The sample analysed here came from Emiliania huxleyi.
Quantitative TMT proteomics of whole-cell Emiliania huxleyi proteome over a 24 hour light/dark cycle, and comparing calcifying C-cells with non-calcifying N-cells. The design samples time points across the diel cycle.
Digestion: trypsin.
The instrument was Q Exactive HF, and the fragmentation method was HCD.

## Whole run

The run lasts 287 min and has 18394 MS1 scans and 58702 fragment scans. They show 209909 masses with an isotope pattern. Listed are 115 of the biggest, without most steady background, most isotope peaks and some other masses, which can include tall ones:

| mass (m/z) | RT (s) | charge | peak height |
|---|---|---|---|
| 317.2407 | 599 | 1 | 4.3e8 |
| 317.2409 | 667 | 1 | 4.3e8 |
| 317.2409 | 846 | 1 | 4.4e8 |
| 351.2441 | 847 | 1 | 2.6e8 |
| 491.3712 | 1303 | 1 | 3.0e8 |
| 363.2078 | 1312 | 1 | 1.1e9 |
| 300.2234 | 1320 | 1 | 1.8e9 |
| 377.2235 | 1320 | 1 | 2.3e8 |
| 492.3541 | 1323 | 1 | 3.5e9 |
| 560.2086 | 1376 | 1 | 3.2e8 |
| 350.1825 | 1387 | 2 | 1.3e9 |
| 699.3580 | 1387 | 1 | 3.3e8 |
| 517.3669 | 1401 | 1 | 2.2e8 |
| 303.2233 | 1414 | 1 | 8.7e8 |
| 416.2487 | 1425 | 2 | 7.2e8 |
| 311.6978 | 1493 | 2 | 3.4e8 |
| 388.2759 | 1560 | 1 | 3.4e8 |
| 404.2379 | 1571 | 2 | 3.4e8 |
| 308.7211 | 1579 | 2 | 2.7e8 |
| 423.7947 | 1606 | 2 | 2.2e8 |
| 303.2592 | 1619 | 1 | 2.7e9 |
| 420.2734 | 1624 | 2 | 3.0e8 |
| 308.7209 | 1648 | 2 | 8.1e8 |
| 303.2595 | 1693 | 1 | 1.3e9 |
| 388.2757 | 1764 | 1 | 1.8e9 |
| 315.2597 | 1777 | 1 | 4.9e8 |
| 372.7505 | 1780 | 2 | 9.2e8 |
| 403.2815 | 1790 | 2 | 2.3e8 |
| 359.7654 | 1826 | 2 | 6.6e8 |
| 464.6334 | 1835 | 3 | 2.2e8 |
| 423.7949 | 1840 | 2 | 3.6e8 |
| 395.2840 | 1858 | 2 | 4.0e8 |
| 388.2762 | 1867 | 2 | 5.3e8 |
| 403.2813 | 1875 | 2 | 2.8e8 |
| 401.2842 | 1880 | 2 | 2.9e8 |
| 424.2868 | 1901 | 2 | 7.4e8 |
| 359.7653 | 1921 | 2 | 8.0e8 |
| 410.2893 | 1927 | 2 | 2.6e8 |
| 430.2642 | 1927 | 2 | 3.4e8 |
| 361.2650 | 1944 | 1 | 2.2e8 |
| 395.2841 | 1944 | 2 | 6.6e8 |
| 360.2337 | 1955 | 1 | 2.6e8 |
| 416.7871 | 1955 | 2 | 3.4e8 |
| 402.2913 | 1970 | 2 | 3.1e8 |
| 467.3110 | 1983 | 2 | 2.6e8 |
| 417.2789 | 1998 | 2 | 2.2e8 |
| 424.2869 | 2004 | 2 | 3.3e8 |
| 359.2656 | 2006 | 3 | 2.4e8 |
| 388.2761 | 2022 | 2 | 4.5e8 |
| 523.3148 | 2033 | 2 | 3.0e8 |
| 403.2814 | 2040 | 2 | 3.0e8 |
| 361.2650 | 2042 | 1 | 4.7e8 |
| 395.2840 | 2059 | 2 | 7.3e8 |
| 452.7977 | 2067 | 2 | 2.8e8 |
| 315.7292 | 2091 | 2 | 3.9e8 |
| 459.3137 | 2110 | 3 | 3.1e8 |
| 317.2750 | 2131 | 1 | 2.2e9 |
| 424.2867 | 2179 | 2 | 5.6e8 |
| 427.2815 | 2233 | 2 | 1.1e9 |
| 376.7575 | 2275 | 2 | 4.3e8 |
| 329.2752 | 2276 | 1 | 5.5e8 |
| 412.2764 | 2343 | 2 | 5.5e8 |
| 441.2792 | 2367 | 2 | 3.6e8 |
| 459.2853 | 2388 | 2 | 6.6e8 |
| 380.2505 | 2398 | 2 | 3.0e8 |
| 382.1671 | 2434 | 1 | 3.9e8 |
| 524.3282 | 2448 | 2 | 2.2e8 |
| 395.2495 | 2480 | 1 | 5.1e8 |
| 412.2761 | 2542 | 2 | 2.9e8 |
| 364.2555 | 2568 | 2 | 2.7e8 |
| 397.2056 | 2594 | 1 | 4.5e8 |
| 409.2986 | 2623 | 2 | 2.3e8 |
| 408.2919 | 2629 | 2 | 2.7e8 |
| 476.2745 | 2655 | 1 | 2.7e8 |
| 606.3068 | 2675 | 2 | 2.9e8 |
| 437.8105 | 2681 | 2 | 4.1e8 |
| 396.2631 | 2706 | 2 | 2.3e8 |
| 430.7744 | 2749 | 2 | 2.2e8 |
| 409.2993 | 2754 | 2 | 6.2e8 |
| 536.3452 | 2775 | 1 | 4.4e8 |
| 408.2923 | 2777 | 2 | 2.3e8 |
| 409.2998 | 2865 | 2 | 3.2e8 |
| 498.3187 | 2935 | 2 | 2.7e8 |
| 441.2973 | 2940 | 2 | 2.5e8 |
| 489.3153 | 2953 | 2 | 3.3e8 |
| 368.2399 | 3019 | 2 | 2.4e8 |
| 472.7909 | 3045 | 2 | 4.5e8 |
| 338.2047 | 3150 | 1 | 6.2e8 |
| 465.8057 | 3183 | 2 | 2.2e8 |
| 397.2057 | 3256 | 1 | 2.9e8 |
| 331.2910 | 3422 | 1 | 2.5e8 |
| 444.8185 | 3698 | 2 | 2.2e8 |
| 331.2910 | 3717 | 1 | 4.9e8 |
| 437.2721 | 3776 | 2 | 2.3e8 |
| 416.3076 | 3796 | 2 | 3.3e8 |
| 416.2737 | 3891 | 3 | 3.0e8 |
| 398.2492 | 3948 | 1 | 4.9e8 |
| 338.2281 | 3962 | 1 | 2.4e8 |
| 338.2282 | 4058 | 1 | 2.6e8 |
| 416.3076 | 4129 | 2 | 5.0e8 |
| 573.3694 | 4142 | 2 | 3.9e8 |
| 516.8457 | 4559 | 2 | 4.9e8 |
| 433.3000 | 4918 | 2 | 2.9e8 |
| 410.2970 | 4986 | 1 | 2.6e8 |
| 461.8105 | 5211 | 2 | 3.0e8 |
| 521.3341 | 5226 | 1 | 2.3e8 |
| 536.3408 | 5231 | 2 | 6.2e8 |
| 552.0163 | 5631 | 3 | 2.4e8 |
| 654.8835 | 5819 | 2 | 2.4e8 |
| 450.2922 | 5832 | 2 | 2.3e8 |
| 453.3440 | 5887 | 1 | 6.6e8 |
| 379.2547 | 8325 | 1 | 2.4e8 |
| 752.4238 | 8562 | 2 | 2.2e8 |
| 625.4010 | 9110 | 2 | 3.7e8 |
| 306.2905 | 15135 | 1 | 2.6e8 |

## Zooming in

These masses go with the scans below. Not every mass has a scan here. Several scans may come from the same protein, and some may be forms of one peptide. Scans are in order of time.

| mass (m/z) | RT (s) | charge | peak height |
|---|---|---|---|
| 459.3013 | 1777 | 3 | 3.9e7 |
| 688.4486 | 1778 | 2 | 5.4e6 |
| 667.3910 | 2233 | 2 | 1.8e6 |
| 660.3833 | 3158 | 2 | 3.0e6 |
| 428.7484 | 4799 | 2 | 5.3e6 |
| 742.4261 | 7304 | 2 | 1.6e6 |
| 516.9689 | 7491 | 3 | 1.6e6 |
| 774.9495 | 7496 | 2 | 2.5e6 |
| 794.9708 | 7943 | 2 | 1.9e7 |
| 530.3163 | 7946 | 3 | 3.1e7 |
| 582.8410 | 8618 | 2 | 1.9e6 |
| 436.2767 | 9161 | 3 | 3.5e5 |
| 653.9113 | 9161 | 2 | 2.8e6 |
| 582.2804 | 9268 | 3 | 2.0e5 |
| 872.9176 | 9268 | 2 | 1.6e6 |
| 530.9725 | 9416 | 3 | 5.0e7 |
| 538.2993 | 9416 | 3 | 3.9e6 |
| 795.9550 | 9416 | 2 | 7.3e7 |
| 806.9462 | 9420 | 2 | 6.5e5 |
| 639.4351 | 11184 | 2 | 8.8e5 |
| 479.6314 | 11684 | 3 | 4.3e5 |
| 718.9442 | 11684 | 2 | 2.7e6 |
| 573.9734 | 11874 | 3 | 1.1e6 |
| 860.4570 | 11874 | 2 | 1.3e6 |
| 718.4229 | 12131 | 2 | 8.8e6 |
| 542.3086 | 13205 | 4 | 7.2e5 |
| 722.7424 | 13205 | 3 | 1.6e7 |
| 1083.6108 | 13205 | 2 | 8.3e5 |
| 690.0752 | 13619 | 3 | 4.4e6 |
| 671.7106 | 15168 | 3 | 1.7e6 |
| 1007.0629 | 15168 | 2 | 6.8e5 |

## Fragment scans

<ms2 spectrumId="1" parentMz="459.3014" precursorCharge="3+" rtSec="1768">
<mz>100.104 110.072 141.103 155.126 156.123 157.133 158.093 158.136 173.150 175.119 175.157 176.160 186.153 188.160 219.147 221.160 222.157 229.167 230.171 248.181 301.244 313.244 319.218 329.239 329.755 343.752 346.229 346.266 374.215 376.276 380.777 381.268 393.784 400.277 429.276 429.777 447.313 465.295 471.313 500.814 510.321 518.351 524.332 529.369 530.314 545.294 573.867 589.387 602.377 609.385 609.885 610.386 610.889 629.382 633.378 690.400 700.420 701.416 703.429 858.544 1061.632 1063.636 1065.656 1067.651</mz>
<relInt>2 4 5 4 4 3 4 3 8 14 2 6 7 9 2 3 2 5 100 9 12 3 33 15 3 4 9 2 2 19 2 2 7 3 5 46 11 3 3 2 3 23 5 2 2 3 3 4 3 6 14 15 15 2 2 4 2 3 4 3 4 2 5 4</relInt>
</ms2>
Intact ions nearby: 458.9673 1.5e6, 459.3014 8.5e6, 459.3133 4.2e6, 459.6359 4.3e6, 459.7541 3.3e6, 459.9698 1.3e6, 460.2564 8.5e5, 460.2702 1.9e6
Leading candidate: [TMT6plex]-VK[TMT6plex]GDAAK[TMT6plex] [99%]
Ions assigned: 376.276 [y1]; 447.313 [y2]; 518.351 [y3]; 633.378 [y4]; 690.400 [y5]; 524.332 [y6++]; 329.239 [b1]; 343.752 [b2++]; 858.544 [b4]; 429.777 [b4++]; 465.295 [b5++]; 500.814 [b6++]; 301.244 [a1]; 530.314 [int(K[TMT6plex]GD)]; 230.171 [tag ion]

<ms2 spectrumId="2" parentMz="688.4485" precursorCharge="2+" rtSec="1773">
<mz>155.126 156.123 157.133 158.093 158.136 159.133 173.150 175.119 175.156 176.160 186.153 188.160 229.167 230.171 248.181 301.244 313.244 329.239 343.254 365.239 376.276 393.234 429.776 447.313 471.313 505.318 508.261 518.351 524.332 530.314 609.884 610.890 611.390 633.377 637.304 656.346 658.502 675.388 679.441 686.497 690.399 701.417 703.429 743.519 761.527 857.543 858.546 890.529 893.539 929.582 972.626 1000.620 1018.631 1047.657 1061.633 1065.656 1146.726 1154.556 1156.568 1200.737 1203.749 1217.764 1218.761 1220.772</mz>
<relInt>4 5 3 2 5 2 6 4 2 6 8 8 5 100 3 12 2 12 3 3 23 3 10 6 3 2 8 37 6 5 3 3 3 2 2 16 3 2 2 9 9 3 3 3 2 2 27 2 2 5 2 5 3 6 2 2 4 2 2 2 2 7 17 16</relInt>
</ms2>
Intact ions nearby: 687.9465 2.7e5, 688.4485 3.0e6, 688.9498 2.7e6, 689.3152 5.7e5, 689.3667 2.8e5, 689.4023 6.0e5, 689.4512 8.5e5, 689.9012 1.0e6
Same neutral mass as scan 1, in a different charge state and at about the same time. Recurring here: that scan's b4, b4++, y1, y2, y3, y4, y5 and y6++.
Leading candidate: [TMT6plex]-VK[TMT6plex]GDAAK[TMT6plex] [99%]
Ions assigned: 376.276 [y1]; 447.313 [y2]; 518.351 [y3]; 633.377 [y4]; 690.399 [y5]; 1047.657 [y6]; 524.332 [y6++]; 329.239 [b1]; 686.497 [b2]; 743.519 [b3]; 858.546 [b4]; 429.776 [b4++]; 929.582 [b5]; 1000.620 [b6]; 301.244 [a1]; 658.502 [a2]; 972.626 [a6]; 679.441 [precursor-H2O++]; 530.314 [int(K[TMT6plex]GD)]; 230.171 [tag ion]

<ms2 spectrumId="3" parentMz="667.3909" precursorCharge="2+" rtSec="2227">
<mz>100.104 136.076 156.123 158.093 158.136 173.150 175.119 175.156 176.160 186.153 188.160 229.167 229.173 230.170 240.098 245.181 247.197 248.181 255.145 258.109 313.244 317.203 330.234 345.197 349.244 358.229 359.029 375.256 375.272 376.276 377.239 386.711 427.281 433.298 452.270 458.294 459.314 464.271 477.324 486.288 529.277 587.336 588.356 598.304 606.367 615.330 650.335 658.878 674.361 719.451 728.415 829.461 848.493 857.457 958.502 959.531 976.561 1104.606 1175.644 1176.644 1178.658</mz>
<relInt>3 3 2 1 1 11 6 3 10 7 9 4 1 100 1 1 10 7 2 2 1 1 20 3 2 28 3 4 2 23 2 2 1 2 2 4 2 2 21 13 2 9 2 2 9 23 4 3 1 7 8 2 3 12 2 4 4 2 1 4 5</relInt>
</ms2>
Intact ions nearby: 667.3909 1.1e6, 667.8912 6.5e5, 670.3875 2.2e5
Leading candidate: [TMT6plex]-QQELETK[TMT6plex] [99%]
Ions assigned: 376.276 [y1]; 477.324 [y2]; 606.367 [y3]; 719.451 [y4]; 848.493 [y5]; 976.561 [y6]; 358.229 [b1]; 486.288 [b2]; 615.330 [b3]; 728.415 [b4]; 857.457 [b5]; 958.502 [b6]; 459.314 [y2-H2O]; 588.356 [y3-H2O]; 959.531 [y6-NH3]; 598.304 [b3-NH3]; 330.234 [a1]; 458.294 [a2]; 587.336 [a3]; 829.461 [a5]; 658.878 [precursor-NH3++]; 240.098 [int(QE-H2O)]; 258.109 [int(QE)]; 230.170 [tag ion]

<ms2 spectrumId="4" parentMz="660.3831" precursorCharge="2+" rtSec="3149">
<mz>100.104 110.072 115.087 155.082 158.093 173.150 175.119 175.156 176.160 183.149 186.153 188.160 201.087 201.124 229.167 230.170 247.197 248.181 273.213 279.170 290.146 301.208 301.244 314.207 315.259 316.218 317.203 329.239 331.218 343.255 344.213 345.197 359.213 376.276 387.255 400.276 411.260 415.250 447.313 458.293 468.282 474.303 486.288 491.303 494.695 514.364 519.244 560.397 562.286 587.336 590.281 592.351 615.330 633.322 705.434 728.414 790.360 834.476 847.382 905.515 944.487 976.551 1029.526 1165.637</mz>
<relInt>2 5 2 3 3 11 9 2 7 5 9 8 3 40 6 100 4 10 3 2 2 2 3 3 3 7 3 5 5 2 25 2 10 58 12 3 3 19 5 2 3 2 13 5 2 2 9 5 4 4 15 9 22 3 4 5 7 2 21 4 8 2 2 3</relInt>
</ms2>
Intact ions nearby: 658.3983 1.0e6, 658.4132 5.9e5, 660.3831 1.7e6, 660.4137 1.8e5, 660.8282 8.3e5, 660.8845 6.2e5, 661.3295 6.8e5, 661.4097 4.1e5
Leading candidate: [TMT6plex]-QAGEISEK[TMT6plex] [30%] or [TMT6plex]-QGAEISEK[TMT6plex] [10%] or anything else [60%]
The peaks leave doubt about the order of one residue pair.
Ions assigned (best match): 376.276 [y1]; 592.351 [y3]; 705.434 [y4]; 834.476 [y5]; 486.288 [b3]; 615.330 [b4]; 728.414 [b5]; 944.487 [b7]; 344.213 [y4-H2O++]; 468.282 [b3-H2O]; 458.293 [a3]; 587.336 [a4]; 230.170 [tag ion]

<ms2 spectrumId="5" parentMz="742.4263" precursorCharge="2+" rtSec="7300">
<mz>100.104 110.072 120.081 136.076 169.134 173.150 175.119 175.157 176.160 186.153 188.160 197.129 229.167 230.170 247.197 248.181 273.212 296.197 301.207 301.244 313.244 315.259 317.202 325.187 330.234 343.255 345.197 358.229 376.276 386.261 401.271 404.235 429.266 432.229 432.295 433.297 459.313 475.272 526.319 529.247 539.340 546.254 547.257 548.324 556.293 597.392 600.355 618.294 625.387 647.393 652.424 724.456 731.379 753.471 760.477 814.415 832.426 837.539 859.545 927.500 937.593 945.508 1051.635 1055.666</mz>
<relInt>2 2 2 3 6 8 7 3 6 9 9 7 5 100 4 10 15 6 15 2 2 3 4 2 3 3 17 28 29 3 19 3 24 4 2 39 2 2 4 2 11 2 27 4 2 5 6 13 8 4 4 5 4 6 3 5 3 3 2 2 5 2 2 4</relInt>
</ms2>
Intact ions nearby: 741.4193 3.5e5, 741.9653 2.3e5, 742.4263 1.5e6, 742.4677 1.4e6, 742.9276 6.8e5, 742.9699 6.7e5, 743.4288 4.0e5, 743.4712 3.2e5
Leading candidate: [TMT6plex]-DSDAITLYK[TMT6plex] [99%]
Ions assigned: 376.276 [y1]; 539.340 [y2]; 652.424 [y3]; 753.471 [y4]; 937.593 [y6]; 345.197 [b1]; 432.229 [b2]; 547.257 [b3]; 618.294 [b4]; 731.379 [b5]; 832.426 [b6]; 945.508 [b7]; 529.247 [b3-H2O]; 814.415 [b6-H2O]; 927.500 [b7-H2O]; 317.202 [a1]; 404.235 [a2]; 136.076 [Imm-Y]; 230.170 [tag ion]

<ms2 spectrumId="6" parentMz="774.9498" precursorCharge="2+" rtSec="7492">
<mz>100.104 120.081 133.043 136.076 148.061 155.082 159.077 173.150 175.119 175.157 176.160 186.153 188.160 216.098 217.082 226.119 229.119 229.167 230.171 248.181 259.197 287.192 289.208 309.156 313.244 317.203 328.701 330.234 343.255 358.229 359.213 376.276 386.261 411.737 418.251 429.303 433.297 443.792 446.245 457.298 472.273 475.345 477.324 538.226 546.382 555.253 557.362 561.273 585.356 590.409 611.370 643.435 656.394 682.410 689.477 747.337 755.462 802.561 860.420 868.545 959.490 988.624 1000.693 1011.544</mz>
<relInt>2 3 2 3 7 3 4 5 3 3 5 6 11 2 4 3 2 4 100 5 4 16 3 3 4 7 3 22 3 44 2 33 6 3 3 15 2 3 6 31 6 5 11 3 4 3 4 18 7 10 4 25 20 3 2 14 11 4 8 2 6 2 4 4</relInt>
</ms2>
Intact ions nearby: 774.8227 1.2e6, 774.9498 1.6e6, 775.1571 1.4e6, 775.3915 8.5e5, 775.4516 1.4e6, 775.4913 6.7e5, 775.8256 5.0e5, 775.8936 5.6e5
Leading candidate: [TMT6plex]-SEDADLVLTK[TMT6plex] [99%]
Ions assigned: 376.276 [y1]; 477.324 [y2]; 590.409 [y3]; 689.477 [y4]; 802.561 [y5]; 988.624 [y7]; 317.203 [b1]; 446.245 [b2]; 561.273 [b3]; 747.337 [b5]; 860.420 [b6]; 959.490 [b7]; 289.208 [a1]; 418.251 [a2]; 230.171 [tag ion]

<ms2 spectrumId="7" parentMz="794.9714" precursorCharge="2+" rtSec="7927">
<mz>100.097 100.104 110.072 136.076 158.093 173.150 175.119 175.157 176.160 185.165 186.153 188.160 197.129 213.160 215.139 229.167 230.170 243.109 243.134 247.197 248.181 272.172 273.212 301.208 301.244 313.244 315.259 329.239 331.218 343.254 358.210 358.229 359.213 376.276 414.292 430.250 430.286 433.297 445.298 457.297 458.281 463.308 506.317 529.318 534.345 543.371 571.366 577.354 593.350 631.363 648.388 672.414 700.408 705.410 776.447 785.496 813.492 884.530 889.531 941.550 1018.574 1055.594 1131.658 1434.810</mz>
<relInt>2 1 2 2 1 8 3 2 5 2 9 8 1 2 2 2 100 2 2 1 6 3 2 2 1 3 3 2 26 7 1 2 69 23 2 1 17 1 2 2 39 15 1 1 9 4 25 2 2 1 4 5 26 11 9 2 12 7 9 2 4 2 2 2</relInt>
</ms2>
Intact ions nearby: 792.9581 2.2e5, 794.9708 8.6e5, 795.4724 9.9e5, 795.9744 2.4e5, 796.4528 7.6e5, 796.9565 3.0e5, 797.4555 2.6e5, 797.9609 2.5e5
Leading candidate: [TMT6plex]-EVLELAGNASK[TMT6plex] [99%]
Ions assigned: 376.276 [y1]; 463.308 [y2]; 534.345 [y3]; 648.388 [y4]; 705.410 [y5]; 776.447 [y6]; 889.531 [y7]; 1018.574 [y8]; 1131.658 [y9]; 359.213 [b1]; 458.281 [b2]; 571.366 [b3]; 700.408 [b4]; 813.492 [b5]; 884.530 [b6]; 941.550 [b7]; 1055.594 [b8]; 445.298 [y2-H2O]; 631.363 [y4-NH3]; 331.218 [a1]; 430.286 [a2]; 543.371 [a3]; 672.414 [a4]; 785.496 [a5]; 185.165 [int(VL-CO)]; 213.160 [int(VL)]; 215.139 [int(LE-CO)]; 243.109 [int(AGN)]; 243.134 [int(LE)]; 230.170 [tag ion]

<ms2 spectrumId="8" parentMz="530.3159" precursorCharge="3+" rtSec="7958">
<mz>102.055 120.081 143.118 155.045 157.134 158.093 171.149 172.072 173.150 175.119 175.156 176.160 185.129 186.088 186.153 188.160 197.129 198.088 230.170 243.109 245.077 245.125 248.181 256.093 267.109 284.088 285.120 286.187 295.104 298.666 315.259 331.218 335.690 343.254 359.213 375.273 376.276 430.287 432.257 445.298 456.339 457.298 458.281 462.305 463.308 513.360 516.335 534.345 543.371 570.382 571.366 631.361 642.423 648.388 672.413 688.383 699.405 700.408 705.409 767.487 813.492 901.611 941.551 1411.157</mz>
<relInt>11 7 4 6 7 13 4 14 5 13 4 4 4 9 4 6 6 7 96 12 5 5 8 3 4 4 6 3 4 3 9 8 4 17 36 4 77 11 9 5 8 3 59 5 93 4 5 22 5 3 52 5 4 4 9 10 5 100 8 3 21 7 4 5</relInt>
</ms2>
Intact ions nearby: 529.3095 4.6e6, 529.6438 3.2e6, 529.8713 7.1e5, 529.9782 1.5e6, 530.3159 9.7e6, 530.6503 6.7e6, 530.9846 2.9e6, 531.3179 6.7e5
The same neutral mass as scan 7, at another charge. Shared peaks include scan 7's b4, b5, b7, y1, y2, y3, y4 and y5.
Leading candidate: [TMT6plex]-EVLELAGNASK[TMT6plex] [99%]
Ions assigned: 376.276 [y1]; 463.308 [y2]; 534.345 [y3]; 648.388 [y4]; 705.409 [y5]; 359.213 [b1]; 458.281 [b2]; 571.366 [b3]; 700.408 [b4]; 813.492 [b5]; 941.551 [b7]; 445.298 [y2-H2O]; 516.335 [y3-H2O]; 631.361 [y4-NH3]; 688.383 [y5-NH3]; 331.218 [a1]; 430.287 [a2]; 543.371 [a3]; 672.413 [a4]; 157.134 [int(LA-CO)]; 158.093 [int(NA-CO)]; 172.072 [int(GN)]; 185.129 [int(LA)]; 186.088 [int(NA)]; 243.109 [int(AGN)]; 102.055 [Imm-E]; 230.170 [tag ion]

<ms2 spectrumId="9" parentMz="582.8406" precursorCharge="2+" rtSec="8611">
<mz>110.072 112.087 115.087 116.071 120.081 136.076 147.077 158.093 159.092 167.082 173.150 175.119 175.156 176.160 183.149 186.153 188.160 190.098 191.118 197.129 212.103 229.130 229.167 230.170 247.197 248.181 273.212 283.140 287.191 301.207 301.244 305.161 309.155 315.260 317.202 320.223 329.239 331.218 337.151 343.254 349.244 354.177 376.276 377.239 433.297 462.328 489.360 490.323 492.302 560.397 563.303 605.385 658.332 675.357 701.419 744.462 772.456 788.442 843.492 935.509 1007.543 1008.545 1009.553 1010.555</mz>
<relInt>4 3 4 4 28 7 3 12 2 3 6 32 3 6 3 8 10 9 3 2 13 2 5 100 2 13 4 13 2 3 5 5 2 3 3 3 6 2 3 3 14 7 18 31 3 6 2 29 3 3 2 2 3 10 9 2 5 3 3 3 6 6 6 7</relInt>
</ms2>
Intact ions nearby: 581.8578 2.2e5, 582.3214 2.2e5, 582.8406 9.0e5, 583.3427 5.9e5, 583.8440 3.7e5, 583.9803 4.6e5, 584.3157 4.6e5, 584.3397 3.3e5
Leading candidate: [TMT6plex]-FLPNAAFR [99%]
Ions assigned: 175.119 [y1]; 675.357 [y6]; 788.442 [y7]; 377.239 [b1]; 490.323 [b2]; 701.419 [b4]; 772.456 [b5]; 843.492 [b6]; 158.093 [y1-NH3]; 305.161 [y2-NH3]; 658.332 [y6-NH3]; 349.244 [a1]; 462.328 [a2]; 744.462 [a5]; 283.140 [int(PNA)]; 354.177 [int(PNAA)]; 112.087 [Imm-R-NH3]; 120.081 [Imm-F]; 230.170 [tag ion]

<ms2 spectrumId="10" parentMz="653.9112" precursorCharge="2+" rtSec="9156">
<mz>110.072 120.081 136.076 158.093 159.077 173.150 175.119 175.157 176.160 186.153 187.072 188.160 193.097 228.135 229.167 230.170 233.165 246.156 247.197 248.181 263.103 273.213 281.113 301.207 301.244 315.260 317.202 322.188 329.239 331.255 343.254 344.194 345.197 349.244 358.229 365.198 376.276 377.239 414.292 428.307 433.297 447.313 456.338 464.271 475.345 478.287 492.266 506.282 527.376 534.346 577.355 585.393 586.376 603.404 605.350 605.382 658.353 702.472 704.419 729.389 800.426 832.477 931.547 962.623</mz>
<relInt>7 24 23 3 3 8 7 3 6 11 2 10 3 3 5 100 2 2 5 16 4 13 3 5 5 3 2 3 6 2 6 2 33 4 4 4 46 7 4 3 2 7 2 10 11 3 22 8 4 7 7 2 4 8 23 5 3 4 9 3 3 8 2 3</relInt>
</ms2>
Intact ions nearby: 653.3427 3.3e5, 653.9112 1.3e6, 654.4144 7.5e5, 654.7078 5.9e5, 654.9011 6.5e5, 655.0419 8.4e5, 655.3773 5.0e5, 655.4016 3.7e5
Leading candidate: [TMT6plex]-DFLVQVK[TMT6plex] [99%]
Ions assigned: 376.276 [y1]; 475.345 [y2]; 603.404 [y3]; 702.472 [y4]; 962.623 [y6]; 345.197 [b1]; 492.266 [b2]; 605.350 [b3]; 704.419 [b4]; 832.477 [b5]; 931.547 [b6]; 585.393 [y3-H2O]; 586.376 [y3-NH3]; 317.202 [a1]; 464.271 [a2]; 577.355 [a3]; 120.081 [Imm-F]; 230.170 [tag ion]

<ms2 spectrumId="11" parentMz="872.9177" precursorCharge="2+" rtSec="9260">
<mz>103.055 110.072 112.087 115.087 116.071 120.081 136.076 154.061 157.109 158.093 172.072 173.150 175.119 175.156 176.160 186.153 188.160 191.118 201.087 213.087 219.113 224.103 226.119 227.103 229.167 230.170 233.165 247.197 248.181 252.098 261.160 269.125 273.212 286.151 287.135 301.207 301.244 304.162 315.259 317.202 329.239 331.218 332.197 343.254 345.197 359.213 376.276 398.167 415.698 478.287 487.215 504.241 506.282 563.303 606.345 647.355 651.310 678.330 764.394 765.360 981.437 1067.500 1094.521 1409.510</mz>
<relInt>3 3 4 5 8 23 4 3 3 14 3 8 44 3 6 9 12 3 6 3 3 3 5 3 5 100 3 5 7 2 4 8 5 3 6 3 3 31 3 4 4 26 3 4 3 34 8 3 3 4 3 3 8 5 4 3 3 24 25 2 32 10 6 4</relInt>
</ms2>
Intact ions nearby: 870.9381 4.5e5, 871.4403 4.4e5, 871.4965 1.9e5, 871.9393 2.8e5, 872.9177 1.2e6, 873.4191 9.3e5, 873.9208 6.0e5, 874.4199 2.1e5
Leading candidate: [TMT6plex]-EFGDSTDLFAEER [99%]
Ions assigned: 175.119 [y1]; 304.162 [y2]; 504.241 [y4]; 651.310 [y5]; 764.394 [y6]; 1067.500 [y9]; 359.213 [b1]; 506.282 [b2]; 563.303 [b3]; 678.330 [b4]; 765.360 [b5]; 981.437 [b7]; 1094.521 [b8]; 157.109 [y1-H2O]; 158.093 [y1-NH3]; 286.151 [y2-H2O]; 287.135 [y2-NH3]; 487.215 [y4-NH3]; 331.218 [a1]; 478.287 [a2]; 191.118 [int(FA-CO)]; 201.087 [int(AE)]; 219.113 [int(FA)]; 233.165 [int(LF-CO)]; 261.160 [int(LF)]; 332.197 [int(LFA)]; 112.087 [Imm-R-NH3]; 120.081 [Imm-F]; 230.170 [tag ion]

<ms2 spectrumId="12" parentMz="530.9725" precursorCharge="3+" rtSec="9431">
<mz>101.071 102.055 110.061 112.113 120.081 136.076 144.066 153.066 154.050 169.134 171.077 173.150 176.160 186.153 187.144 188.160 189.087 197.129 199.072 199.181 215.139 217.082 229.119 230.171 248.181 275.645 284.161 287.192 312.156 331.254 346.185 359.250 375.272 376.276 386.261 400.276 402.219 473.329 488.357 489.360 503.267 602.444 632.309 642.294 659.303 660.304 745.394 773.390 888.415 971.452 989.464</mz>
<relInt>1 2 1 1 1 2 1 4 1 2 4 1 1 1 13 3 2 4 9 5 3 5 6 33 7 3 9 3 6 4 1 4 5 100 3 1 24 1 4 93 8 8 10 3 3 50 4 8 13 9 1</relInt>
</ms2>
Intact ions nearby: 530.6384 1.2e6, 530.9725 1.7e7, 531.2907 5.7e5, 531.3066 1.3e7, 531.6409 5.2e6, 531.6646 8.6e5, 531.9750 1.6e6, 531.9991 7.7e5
Leading candidate: [TMT6plex]-GDEELDTLIK[TMT6plex] [99%]
Ions assigned: 376.276 [y1]; 489.360 [y2]; 602.444 [y3]; 287.192 [b1]; 402.219 [b2]; 660.304 [b4]; 773.390 [b5]; 888.415 [b6]; 989.464 [b7]; 359.250 [y1-NH3]; 642.294 [b4-H2O]; 971.452 [b7-H2O]; 503.267 [a3]; 632.309 [a4]; 745.394 [a5]; 187.144 [int(TL-CO)]; 189.087 [int(DT-CO)]; 197.129 [int(TL-H2O)]; 199.072 [int(DT-H2O)]; 215.139 [int(TL)]; 217.082 [int(DT)]; 229.119 [int(LD)]; 102.055 [Imm-E]; 230.171 [tag ion]

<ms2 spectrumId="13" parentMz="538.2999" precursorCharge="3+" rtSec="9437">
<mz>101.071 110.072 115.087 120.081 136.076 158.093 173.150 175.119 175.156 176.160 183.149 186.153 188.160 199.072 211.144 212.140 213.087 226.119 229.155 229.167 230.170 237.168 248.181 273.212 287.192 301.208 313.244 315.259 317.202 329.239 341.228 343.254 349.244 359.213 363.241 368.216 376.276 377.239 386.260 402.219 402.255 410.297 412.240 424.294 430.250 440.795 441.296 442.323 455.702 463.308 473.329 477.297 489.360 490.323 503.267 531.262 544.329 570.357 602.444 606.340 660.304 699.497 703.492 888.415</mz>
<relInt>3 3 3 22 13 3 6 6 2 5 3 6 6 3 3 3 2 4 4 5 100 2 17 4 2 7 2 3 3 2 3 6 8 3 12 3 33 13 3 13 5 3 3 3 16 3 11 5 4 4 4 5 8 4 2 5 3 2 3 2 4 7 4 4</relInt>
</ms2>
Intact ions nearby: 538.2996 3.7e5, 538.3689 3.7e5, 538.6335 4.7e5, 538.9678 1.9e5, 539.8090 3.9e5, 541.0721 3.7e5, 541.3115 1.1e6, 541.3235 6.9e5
Compared with scan 12, this peptide measures about 21.98 Da heavier. Recurring here: that scan's b1, b2, b4, y1, y2 and y3.
Leading candidate: [TMT6plex]-GDEELDTLIK[TMT6plex] with a sodium ion in place of a proton (+21.982 Da) (unlocalised) [90%]
Ions assigned: 376.276 [y1]; 489.360 [y2]; 602.444 [y3]; 703.492 [y4]; 477.297 [y6++]; 606.340 [y8++]; 287.192 [b1]; 402.219 [b2]; 531.262 [b3]; 660.304 [b4]; 412.240 [y5-NH3++]; 503.267 [a3]; 230.170 [tag ion]

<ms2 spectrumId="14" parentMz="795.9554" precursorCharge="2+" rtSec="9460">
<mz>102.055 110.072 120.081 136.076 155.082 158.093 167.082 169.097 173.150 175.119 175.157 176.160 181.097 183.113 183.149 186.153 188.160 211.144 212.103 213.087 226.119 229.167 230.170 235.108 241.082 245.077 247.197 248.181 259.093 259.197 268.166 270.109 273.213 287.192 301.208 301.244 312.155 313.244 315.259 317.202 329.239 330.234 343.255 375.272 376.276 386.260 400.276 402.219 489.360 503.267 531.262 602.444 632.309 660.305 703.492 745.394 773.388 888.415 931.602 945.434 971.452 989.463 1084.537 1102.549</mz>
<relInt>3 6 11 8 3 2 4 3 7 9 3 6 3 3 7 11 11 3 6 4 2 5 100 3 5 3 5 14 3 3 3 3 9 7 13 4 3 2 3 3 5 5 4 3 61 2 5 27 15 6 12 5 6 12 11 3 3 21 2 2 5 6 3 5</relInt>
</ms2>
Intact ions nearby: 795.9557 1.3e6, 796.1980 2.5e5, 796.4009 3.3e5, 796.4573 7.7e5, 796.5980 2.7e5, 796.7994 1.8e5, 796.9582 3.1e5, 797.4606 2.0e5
The same neutral mass as scan 12, at another charge and at about the same time. Shared peaks include scan 12's b2, b4, b5, b6, b7, y1, y2 and y3.
Leading candidate: [TMT6plex]-GDEELDTLIK[TMT6plex] [99%]
Ions assigned: 376.276 [y1]; 489.360 [y2]; 602.444 [y3]; 703.492 [y4]; 931.602 [y6]; 287.192 [b1]; 402.219 [b2]; 531.262 [b3]; 660.305 [b4]; 773.388 [b5]; 888.415 [b6]; 989.463 [b7]; 1102.549 [b8]; 971.452 [b7-H2O]; 1084.537 [b8-H2O]; 259.197 [a1]; 503.267 [a3]; 632.309 [a4]; 745.394 [a5]; 102.055 [Imm-E]; 230.170 [tag ion]

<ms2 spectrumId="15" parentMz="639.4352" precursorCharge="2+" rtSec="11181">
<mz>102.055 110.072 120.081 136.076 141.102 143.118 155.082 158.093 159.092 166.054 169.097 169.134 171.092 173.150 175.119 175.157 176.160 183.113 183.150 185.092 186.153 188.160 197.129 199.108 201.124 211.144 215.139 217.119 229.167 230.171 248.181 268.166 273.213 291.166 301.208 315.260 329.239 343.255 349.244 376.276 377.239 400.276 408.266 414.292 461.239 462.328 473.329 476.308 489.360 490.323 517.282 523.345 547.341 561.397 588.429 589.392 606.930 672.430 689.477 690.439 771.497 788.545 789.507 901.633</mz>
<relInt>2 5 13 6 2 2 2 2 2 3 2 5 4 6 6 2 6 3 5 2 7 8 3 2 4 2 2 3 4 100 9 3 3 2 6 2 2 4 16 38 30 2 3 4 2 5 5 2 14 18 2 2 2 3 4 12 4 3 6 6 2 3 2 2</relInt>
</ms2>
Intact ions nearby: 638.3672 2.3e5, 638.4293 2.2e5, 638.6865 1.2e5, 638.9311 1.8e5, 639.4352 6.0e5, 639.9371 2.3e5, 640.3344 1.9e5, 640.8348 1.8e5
Leading candidate: [TMT6plex]-FLVTVIK[TMT6plex] [99%]
Ions assigned: 376.276 [y1]; 489.360 [y2]; 588.429 [y3]; 689.477 [y4]; 788.545 [y5]; 901.633 [y6]; 377.239 [b1]; 490.323 [b2]; 589.392 [b3]; 690.439 [b4]; 789.507 [b5]; 672.430 [b4-H2O]; 771.497 [b5-H2O]; 349.244 [a1]; 462.328 [a2]; 561.397 [a3]; 183.113 [int(VT-H2O)]; 201.124 [int(VT)]; 120.081 [Imm-F]; 230.171 [tag ion]

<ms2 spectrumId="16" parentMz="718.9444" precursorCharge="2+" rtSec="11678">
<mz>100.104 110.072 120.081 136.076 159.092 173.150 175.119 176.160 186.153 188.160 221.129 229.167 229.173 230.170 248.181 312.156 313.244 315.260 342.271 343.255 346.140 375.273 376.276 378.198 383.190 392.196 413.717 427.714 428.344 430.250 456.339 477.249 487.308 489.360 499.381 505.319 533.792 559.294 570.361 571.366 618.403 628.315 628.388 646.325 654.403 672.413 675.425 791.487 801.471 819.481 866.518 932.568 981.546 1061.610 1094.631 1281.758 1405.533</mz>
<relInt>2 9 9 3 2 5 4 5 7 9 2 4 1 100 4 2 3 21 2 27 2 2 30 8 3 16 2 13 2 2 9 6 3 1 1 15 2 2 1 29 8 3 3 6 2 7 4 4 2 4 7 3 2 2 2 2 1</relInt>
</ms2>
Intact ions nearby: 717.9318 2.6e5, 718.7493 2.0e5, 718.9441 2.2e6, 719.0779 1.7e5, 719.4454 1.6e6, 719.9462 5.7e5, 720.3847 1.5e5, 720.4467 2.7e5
Leading candidate: [TMT6plex]-LLDTFIEK[TMT6plex] [99%]
Ions assigned: 376.276 [y1]; 505.319 [y2]; 618.403 [y3]; 866.518 [y5]; 981.546 [y6]; 1094.631 [y7]; 343.255 [b1]; 456.339 [b2]; 571.366 [b3]; 672.413 [b4]; 819.481 [b5]; 932.568 [b6]; 1061.610 [b7]; 487.308 [y2-H2O]; 654.403 [b4-H2O]; 801.471 [b5-H2O]; 315.260 [a1]; 428.344 [a2]; 791.487 [a5]; 120.081 [Imm-F]; 230.170 [tag ion]

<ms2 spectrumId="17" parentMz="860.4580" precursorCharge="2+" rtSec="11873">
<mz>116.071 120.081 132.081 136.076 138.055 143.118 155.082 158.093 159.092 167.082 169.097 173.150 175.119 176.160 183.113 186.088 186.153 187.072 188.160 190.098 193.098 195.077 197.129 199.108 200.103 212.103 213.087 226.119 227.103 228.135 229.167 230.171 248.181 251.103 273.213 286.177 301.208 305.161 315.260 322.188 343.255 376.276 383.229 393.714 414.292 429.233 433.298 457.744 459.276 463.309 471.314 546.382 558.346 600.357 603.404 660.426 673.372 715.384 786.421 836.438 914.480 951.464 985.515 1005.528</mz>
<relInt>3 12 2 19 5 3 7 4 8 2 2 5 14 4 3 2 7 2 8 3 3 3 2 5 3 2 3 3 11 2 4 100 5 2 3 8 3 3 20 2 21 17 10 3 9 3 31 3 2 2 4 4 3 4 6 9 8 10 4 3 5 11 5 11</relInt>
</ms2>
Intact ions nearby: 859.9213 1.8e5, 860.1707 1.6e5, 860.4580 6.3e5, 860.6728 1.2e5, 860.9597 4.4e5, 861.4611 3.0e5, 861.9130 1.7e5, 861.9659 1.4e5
Leading candidate: [TMT6plex]-IAGEDAAGALNWFR [99%]
Ions assigned: 175.119 [y1]; 322.188 [y2]; 1005.528 [y9]; 343.255 [b1]; 414.292 [b2]; 471.314 [b3]; 600.357 [b4]; 715.384 [b5]; 786.421 [b6]; 914.480 [b8]; 985.515 [b9]; 158.093 [y1-NH3]; 305.161 [y2-NH3]; 315.260 [a1]; 200.103 [int(AAG)]; 120.081 [Imm-F]; 159.092 [Imm-W]; 230.171 [tag ion]

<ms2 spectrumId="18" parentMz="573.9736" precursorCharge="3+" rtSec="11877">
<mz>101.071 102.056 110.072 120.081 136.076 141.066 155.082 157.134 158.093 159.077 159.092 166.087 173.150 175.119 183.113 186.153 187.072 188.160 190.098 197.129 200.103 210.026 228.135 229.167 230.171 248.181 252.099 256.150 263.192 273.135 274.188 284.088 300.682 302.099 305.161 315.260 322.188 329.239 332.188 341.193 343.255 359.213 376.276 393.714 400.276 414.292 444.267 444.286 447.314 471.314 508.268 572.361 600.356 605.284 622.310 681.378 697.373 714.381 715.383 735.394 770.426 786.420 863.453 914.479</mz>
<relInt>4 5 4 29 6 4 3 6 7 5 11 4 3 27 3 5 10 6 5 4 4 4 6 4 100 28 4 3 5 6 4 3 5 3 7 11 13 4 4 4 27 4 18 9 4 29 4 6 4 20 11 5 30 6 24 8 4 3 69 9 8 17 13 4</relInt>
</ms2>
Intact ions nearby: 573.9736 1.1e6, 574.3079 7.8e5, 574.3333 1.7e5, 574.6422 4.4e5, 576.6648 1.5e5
Same neutral mass as scan 17, at another charge and at about the same time. The peaks in common include scan 17's b2, b3, b4, b5, b6, b8, y1 and y2.
Leading candidate: [TMT6plex]-IAGEDAAGALNWFR [99%]
Ions assigned: 175.119 [y1]; 322.188 [y2]; 508.268 [y3]; 622.310 [y4]; 735.394 [y5]; 863.453 [y7]; 343.255 [b1]; 414.292 [b2]; 471.314 [b3]; 600.356 [b4]; 715.383 [b5]; 786.420 [b6]; 914.479 [b8]; 158.093 [y1-NH3]; 305.161 [y2-NH3]; 605.284 [y4-NH3]; 697.373 [b5-H2O]; 315.260 [a1]; 572.361 [a4]; 159.077 [int(GE-CO)]; 187.072 [int(GE)]; 200.103 [int(AAG)]; 228.135 [int(LN)]; 284.088 [int(GED-H2O)]; 302.099 [int(GED)]; 102.056 [Imm-E]; 120.081 [Imm-F]; 159.092 [Imm-W]; 230.171 [tag ion]

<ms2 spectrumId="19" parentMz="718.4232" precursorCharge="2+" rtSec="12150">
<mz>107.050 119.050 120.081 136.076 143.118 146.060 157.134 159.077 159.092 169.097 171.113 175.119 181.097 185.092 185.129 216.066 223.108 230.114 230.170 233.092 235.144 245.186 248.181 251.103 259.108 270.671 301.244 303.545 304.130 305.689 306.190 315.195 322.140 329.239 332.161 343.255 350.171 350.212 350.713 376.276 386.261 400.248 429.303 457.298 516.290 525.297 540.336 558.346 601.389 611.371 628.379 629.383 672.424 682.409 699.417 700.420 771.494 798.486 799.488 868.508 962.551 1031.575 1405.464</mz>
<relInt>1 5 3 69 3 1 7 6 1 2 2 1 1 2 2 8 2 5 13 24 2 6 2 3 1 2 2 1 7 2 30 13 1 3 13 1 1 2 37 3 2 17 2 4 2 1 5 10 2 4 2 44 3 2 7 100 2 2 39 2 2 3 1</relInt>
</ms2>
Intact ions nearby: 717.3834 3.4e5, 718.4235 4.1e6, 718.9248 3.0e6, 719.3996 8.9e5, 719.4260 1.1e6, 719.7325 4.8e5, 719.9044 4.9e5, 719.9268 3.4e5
Leading candidate: [TMT6plex]-VGATAAVYSAAIL [99%]
Ions assigned: 245.186 [y2]; 329.239 [b1]; 386.261 [b2]; 457.298 [b3]; 558.346 [b4]; 629.383 [b5]; 700.420 [b6]; 799.488 [b7]; 962.551 [b8]; 540.336 [b4-H2O]; 611.371 [b5-H2O]; 682.409 [b6-H2O]; 1031.575 [b9-H2O]; 301.244 [a1]; 429.303 [a3]; 601.389 [a5]; 672.424 [a6]; 771.494 [a7]; 143.118 [int(AV-CO)]; 157.134 [int(AI-CO)]; 159.077 [int(SA)]; 171.113 [int(AV)]; 185.129 [int(AI)]; 223.108 [int(YS-CO)]; 230.114 [int(GAT)]; 233.092 [int(YS-H2O)]; 251.103 [int(YS)]; 304.130 [int(YSA-H2O)]; 322.140 [int(YSA)]; 332.161 [int(VYS-H2O)]; 350.171 [int(VYS)]; 136.076 [Imm-Y]; 230.170 [tag ion]

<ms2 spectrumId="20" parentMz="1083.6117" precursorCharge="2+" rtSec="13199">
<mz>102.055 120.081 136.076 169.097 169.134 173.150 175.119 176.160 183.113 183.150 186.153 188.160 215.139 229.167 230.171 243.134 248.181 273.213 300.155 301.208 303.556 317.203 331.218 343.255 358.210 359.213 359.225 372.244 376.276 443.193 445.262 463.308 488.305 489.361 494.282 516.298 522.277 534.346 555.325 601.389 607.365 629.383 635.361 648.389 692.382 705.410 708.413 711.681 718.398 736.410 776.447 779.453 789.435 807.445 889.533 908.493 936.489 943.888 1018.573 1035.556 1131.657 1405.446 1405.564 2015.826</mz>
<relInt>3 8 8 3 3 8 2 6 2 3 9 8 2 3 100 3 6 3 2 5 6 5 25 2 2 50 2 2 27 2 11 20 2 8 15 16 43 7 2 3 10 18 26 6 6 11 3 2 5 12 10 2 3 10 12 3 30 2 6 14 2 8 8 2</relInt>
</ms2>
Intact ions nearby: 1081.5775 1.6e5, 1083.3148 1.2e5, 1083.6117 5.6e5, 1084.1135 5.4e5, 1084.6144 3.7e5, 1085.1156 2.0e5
Compared with scan 7, the neutral mass is about 577.28 Da heavier. Shared peaks include that scan's y2, y3, y4, y5, y6, y7, y8 and y9. Moved by the same mass: scan 7's b2 to 1035.556 (b7 here).
Leading candidate: [TMT6plex]-EYLTAEVLELAGNASK[TMT6plex] [99%]
Ions assigned: 376.276 [y1]; 463.308 [y2]; 534.346 [y3]; 648.389 [y4]; 705.410 [y5]; 776.447 [y6]; 889.533 [y7]; 1018.573 [y8]; 1131.657 [y9]; 359.213 [b1]; 522.277 [b2]; 635.361 [b3]; 736.410 [b4]; 807.445 [b5]; 936.489 [b6]; 1035.556 [b7]; 718.398 [b4-H2O]; 789.435 [b5-H2O]; 331.218 [a1]; 494.282 [a2]; 607.365 [a3]; 708.413 [a4]; 779.453 [a5]; 908.493 [a6]; 215.139 [int(LT)]; 243.134 [int(LE)]; 300.155 [int(AEV)]; 102.055 [Imm-E]; 136.076 [Imm-Y]; 230.171 [tag ion]

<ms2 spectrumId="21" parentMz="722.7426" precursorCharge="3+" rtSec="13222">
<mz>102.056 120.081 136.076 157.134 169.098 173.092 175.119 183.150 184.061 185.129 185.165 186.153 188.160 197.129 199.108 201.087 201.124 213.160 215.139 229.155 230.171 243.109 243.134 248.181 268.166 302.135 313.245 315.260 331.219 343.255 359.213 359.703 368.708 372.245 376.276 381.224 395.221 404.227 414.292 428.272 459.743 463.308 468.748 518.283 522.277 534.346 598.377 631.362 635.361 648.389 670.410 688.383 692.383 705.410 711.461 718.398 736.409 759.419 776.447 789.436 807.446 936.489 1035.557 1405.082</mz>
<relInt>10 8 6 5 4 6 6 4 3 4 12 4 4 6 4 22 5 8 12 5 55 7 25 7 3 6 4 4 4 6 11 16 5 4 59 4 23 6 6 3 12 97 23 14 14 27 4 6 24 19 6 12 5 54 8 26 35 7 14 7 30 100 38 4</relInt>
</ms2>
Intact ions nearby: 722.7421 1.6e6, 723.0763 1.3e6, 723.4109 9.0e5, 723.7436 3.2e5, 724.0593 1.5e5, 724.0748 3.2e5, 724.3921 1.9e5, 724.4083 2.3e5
The same neutral mass as scan 20, in a different charge state and at about the same time. Recurring here: scan 20's b6, b7, y1, y2, y3, y4, y5 and y6.
Leading candidate: [TMT6plex]-EYLTAEVLELAGNASK[TMT6plex] [99%]
Ions assigned: 376.276 [y1]; 463.308 [y2]; 534.346 [y3]; 648.389 [y4]; 705.410 [y5]; 776.447 [y6]; 359.213 [b1]; 522.277 [b2]; 635.361 [b3]; 736.409 [b4]; 807.446 [b5]; 936.489 [b6]; 1035.557 [b7]; 631.362 [y4-NH3]; 688.383 [y5-NH3]; 759.419 [y6-NH3]; 718.398 [b4-H2O]; 789.436 [b5-H2O]; 331.219 [a1]; 157.134 [int(LA-CO)]; 173.092 [int(TA)]; 185.129 [int(LA)]; 185.165 [int(VL-CO)]; 197.129 [int(LT-H2O)]; 201.087 [int(AE)]; 213.160 [int(VL)]; 215.139 [int(LT)]; 243.109 [int(AGN)]; 243.134 [int(LE)]; 302.135 [int(TAE)]; 102.056 [Imm-E]; 136.076 [Imm-Y]; 230.171 [tag ion]

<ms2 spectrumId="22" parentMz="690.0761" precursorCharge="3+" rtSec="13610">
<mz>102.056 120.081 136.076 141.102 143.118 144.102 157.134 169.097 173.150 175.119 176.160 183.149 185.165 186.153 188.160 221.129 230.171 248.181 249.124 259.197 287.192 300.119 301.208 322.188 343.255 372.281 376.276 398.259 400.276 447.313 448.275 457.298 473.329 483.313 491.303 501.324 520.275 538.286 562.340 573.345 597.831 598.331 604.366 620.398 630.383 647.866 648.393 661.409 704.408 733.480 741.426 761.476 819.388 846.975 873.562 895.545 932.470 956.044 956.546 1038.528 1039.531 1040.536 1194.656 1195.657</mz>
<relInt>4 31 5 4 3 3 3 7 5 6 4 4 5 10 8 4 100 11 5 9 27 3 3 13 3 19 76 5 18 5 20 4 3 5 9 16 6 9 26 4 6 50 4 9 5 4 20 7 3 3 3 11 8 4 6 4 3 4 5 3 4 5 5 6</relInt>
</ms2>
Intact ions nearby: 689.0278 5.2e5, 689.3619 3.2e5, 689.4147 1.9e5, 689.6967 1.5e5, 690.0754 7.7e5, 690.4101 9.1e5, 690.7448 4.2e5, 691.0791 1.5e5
Leading candidate: RLAALGAEQWVVVIDAK[TMT6plex] [45%] or anything else [55%]
Ions assigned: 376.276 [y1]; 447.313 [y2]; 562.340 [y3]; 873.562 [y6]; 1195.657 [b11]; 598.331 [b11++]; 647.866 [b12++]; 846.975 [b16++]; 102.056 [Imm-E]; 230.171 [tag ion]

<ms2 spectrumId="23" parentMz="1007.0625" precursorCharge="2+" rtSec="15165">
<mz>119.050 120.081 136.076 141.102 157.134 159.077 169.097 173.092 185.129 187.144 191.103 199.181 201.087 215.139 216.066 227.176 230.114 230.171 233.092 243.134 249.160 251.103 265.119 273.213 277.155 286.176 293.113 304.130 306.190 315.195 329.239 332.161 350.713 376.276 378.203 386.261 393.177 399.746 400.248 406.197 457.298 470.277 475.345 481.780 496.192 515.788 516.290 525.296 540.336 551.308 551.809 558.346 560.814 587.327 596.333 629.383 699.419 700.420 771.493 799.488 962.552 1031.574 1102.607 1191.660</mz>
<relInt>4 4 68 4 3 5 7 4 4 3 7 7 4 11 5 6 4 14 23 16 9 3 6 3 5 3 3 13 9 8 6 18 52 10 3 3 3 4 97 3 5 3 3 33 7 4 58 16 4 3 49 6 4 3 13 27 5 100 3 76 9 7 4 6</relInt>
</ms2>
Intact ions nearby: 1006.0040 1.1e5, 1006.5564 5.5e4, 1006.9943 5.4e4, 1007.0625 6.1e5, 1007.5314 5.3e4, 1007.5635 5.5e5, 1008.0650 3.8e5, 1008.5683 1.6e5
Against scan 19, this peptide measures about 577.28 Da heavier. Shared peaks include that scan's b1, b2, b3, b4, b5, b6, b7 and b8.
Leading candidate: [TMT6plex]-VGATAAVYSAAILEYLTA [99%]
Ions assigned: 191.103 [y2]; 329.239 [b1]; 386.261 [b2]; 457.298 [b3]; 558.346 [b4]; 629.383 [b5]; 700.420 [b6]; 799.488 [b7]; 962.552 [b8]; 1191.660 [b11]; 173.092 [y2-H2O]; 286.176 [y3-H2O]; 540.336 [b4-H2O]; 1031.574 [b9-H2O]; 1102.607 [b10-H2O]; 771.493 [a7]; 230.114 [int(GAT)]; 378.203 [int(YLT)]; 393.177 [int(YSAA)]; 406.197 [int(LEY)]; 136.076 [Imm-Y]; 230.171 [tag ion]

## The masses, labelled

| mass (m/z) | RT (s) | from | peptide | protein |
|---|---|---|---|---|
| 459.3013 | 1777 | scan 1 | [TMT6plex]-VK[TMT6plex]GDAAK[TMT6plex] | Histone H2A (R1F8A1) |
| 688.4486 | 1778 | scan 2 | [TMT6plex]-VK[TMT6plex]GDAAK[TMT6plex] | Histone H2A (R1F8A1) |
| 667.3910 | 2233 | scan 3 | [TMT6plex]-QQELETK[TMT6plex] | Importin N-terminal domain-containing protein (A0A6V2YVF8) |
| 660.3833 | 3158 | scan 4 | [TMT6plex]-QAGEISEK[TMT6plex] (only a guess) | CRAL-TRIO domain-containing protein (R1B3M3), if the peptide is right |
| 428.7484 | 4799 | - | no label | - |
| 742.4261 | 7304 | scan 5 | [TMT6plex]-DSDAITLYK[TMT6plex] | Importin N-terminal domain-containing protein (A0A6V2YVF8) |
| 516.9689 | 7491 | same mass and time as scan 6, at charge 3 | [TMT6plex]-SEDADLVLTK[TMT6plex] | Importin N-terminal domain-containing protein (A0A6V2YVF8) |
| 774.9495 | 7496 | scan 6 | [TMT6plex]-SEDADLVLTK[TMT6plex] | Importin N-terminal domain-containing protein (A0A6V2YVF8) |
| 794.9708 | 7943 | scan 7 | [TMT6plex]-EVLELAGNASK[TMT6plex] | Histone H2A (R1F8A1) |
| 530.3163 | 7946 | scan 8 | [TMT6plex]-EVLELAGNASK[TMT6plex] | Histone H2A (R1F8A1) |
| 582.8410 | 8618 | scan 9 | [TMT6plex]-FLPNAAFR | Importin N-terminal domain-containing protein (A0A6V2YVF8) |
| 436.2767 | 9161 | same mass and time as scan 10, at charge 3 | [TMT6plex]-DFLVQVK[TMT6plex] | Importin N-terminal domain-containing protein (A0A6V2YVF8) |
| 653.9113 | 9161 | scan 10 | [TMT6plex]-DFLVQVK[TMT6plex] | Importin N-terminal domain-containing protein (A0A6V2YVF8) |
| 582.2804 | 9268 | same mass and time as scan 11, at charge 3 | [TMT6plex]-EFGDSTDLFAEER | Importin N-terminal domain-containing protein (A0A6V2YVF8) |
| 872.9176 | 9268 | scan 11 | [TMT6plex]-EFGDSTDLFAEER | Importin N-terminal domain-containing protein (A0A6V2YVF8) |
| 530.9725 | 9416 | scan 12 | [TMT6plex]-GDEELDTLIK[TMT6plex] | Histone H2A (R1F8A1) |
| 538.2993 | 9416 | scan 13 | [TMT6plex]-GDEELDTLIK[TMT6plex] and a sodium ion in place of a proton (+21.982 Da), position not fixed by the fragments | Histone H2A (R1F8A1) |
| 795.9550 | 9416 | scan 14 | [TMT6plex]-GDEELDTLIK[TMT6plex] | Histone H2A (R1F8A1) |
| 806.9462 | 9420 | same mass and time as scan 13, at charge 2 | [TMT6plex]-GDEELDTLIK[TMT6plex], carrying a sodium ion in place of a proton (+21.982 Da) at an undetermined site | Histone H2A (R1F8A1) |
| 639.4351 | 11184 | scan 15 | [TMT6plex]-FLVTVIK[TMT6plex] | Importin N-terminal domain-containing protein (A0A6V2YVF8) |
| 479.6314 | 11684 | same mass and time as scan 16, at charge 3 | [TMT6plex]-LLDTFIEK[TMT6plex] | Importin N-terminal domain-containing protein (A0A6V2YVF8) |
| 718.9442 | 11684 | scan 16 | [TMT6plex]-LLDTFIEK[TMT6plex] | Importin N-terminal domain-containing protein (A0A6V2YVF8) |
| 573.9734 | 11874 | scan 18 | [TMT6plex]-IAGEDAAGALNWFR | Importin N-terminal domain-containing protein (A0A6V2YVF8) |
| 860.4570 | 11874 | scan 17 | [TMT6plex]-IAGEDAAGALNWFR | Importin N-terminal domain-containing protein (A0A6V2YVF8) |
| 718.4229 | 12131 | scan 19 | [TMT6plex]-VGATAAVYSAAIL | Histone H2A (R1F8A1) |
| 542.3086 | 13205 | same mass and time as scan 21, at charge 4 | [TMT6plex]-EYLTAEVLELAGNASK[TMT6plex] | Histone H2A (R1F8A1) |
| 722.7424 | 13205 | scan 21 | [TMT6plex]-EYLTAEVLELAGNASK[TMT6plex] | Histone H2A (R1F8A1) |
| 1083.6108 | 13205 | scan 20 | [TMT6plex]-EYLTAEVLELAGNASK[TMT6plex] | Histone H2A (R1F8A1) |
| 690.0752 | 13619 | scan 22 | RLAALGAEQWVVVIDAK[TMT6plex] (only a guess) | CRAL-TRIO domain-containing protein (R1B3M3), if the peptide is right |
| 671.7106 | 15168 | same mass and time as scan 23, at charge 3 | [TMT6plex]-VGATAAVYSAAILEYLTA | Histone H2A (R1F8A1) |
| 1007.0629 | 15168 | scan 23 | [TMT6plex]-VGATAAVYSAAILEYLTA | Histone H2A (R1F8A1) |

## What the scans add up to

- Scans 1, 2, 7, 8, 12, 13, 14, 19, 20, 21 and 23: 6 peptides of Histone H2A (EHUX00137_LOCUS16583, R1F8A1). These scans cover residues 5-11, 47-75 and 93-102 of its 126 residues.
- Scans 3, 5, 6, 9, 10, 11, 15, 16, 17 and 18: 9 peptides of Importin N-terminal domain-containing protein (EHUX00137_LOCUS46077, A0A6V2YVF8). These scans cover residues 46-59, 253-260, 470-478, 539-545, 784-801 and 1045-1071 of its 1098 residues.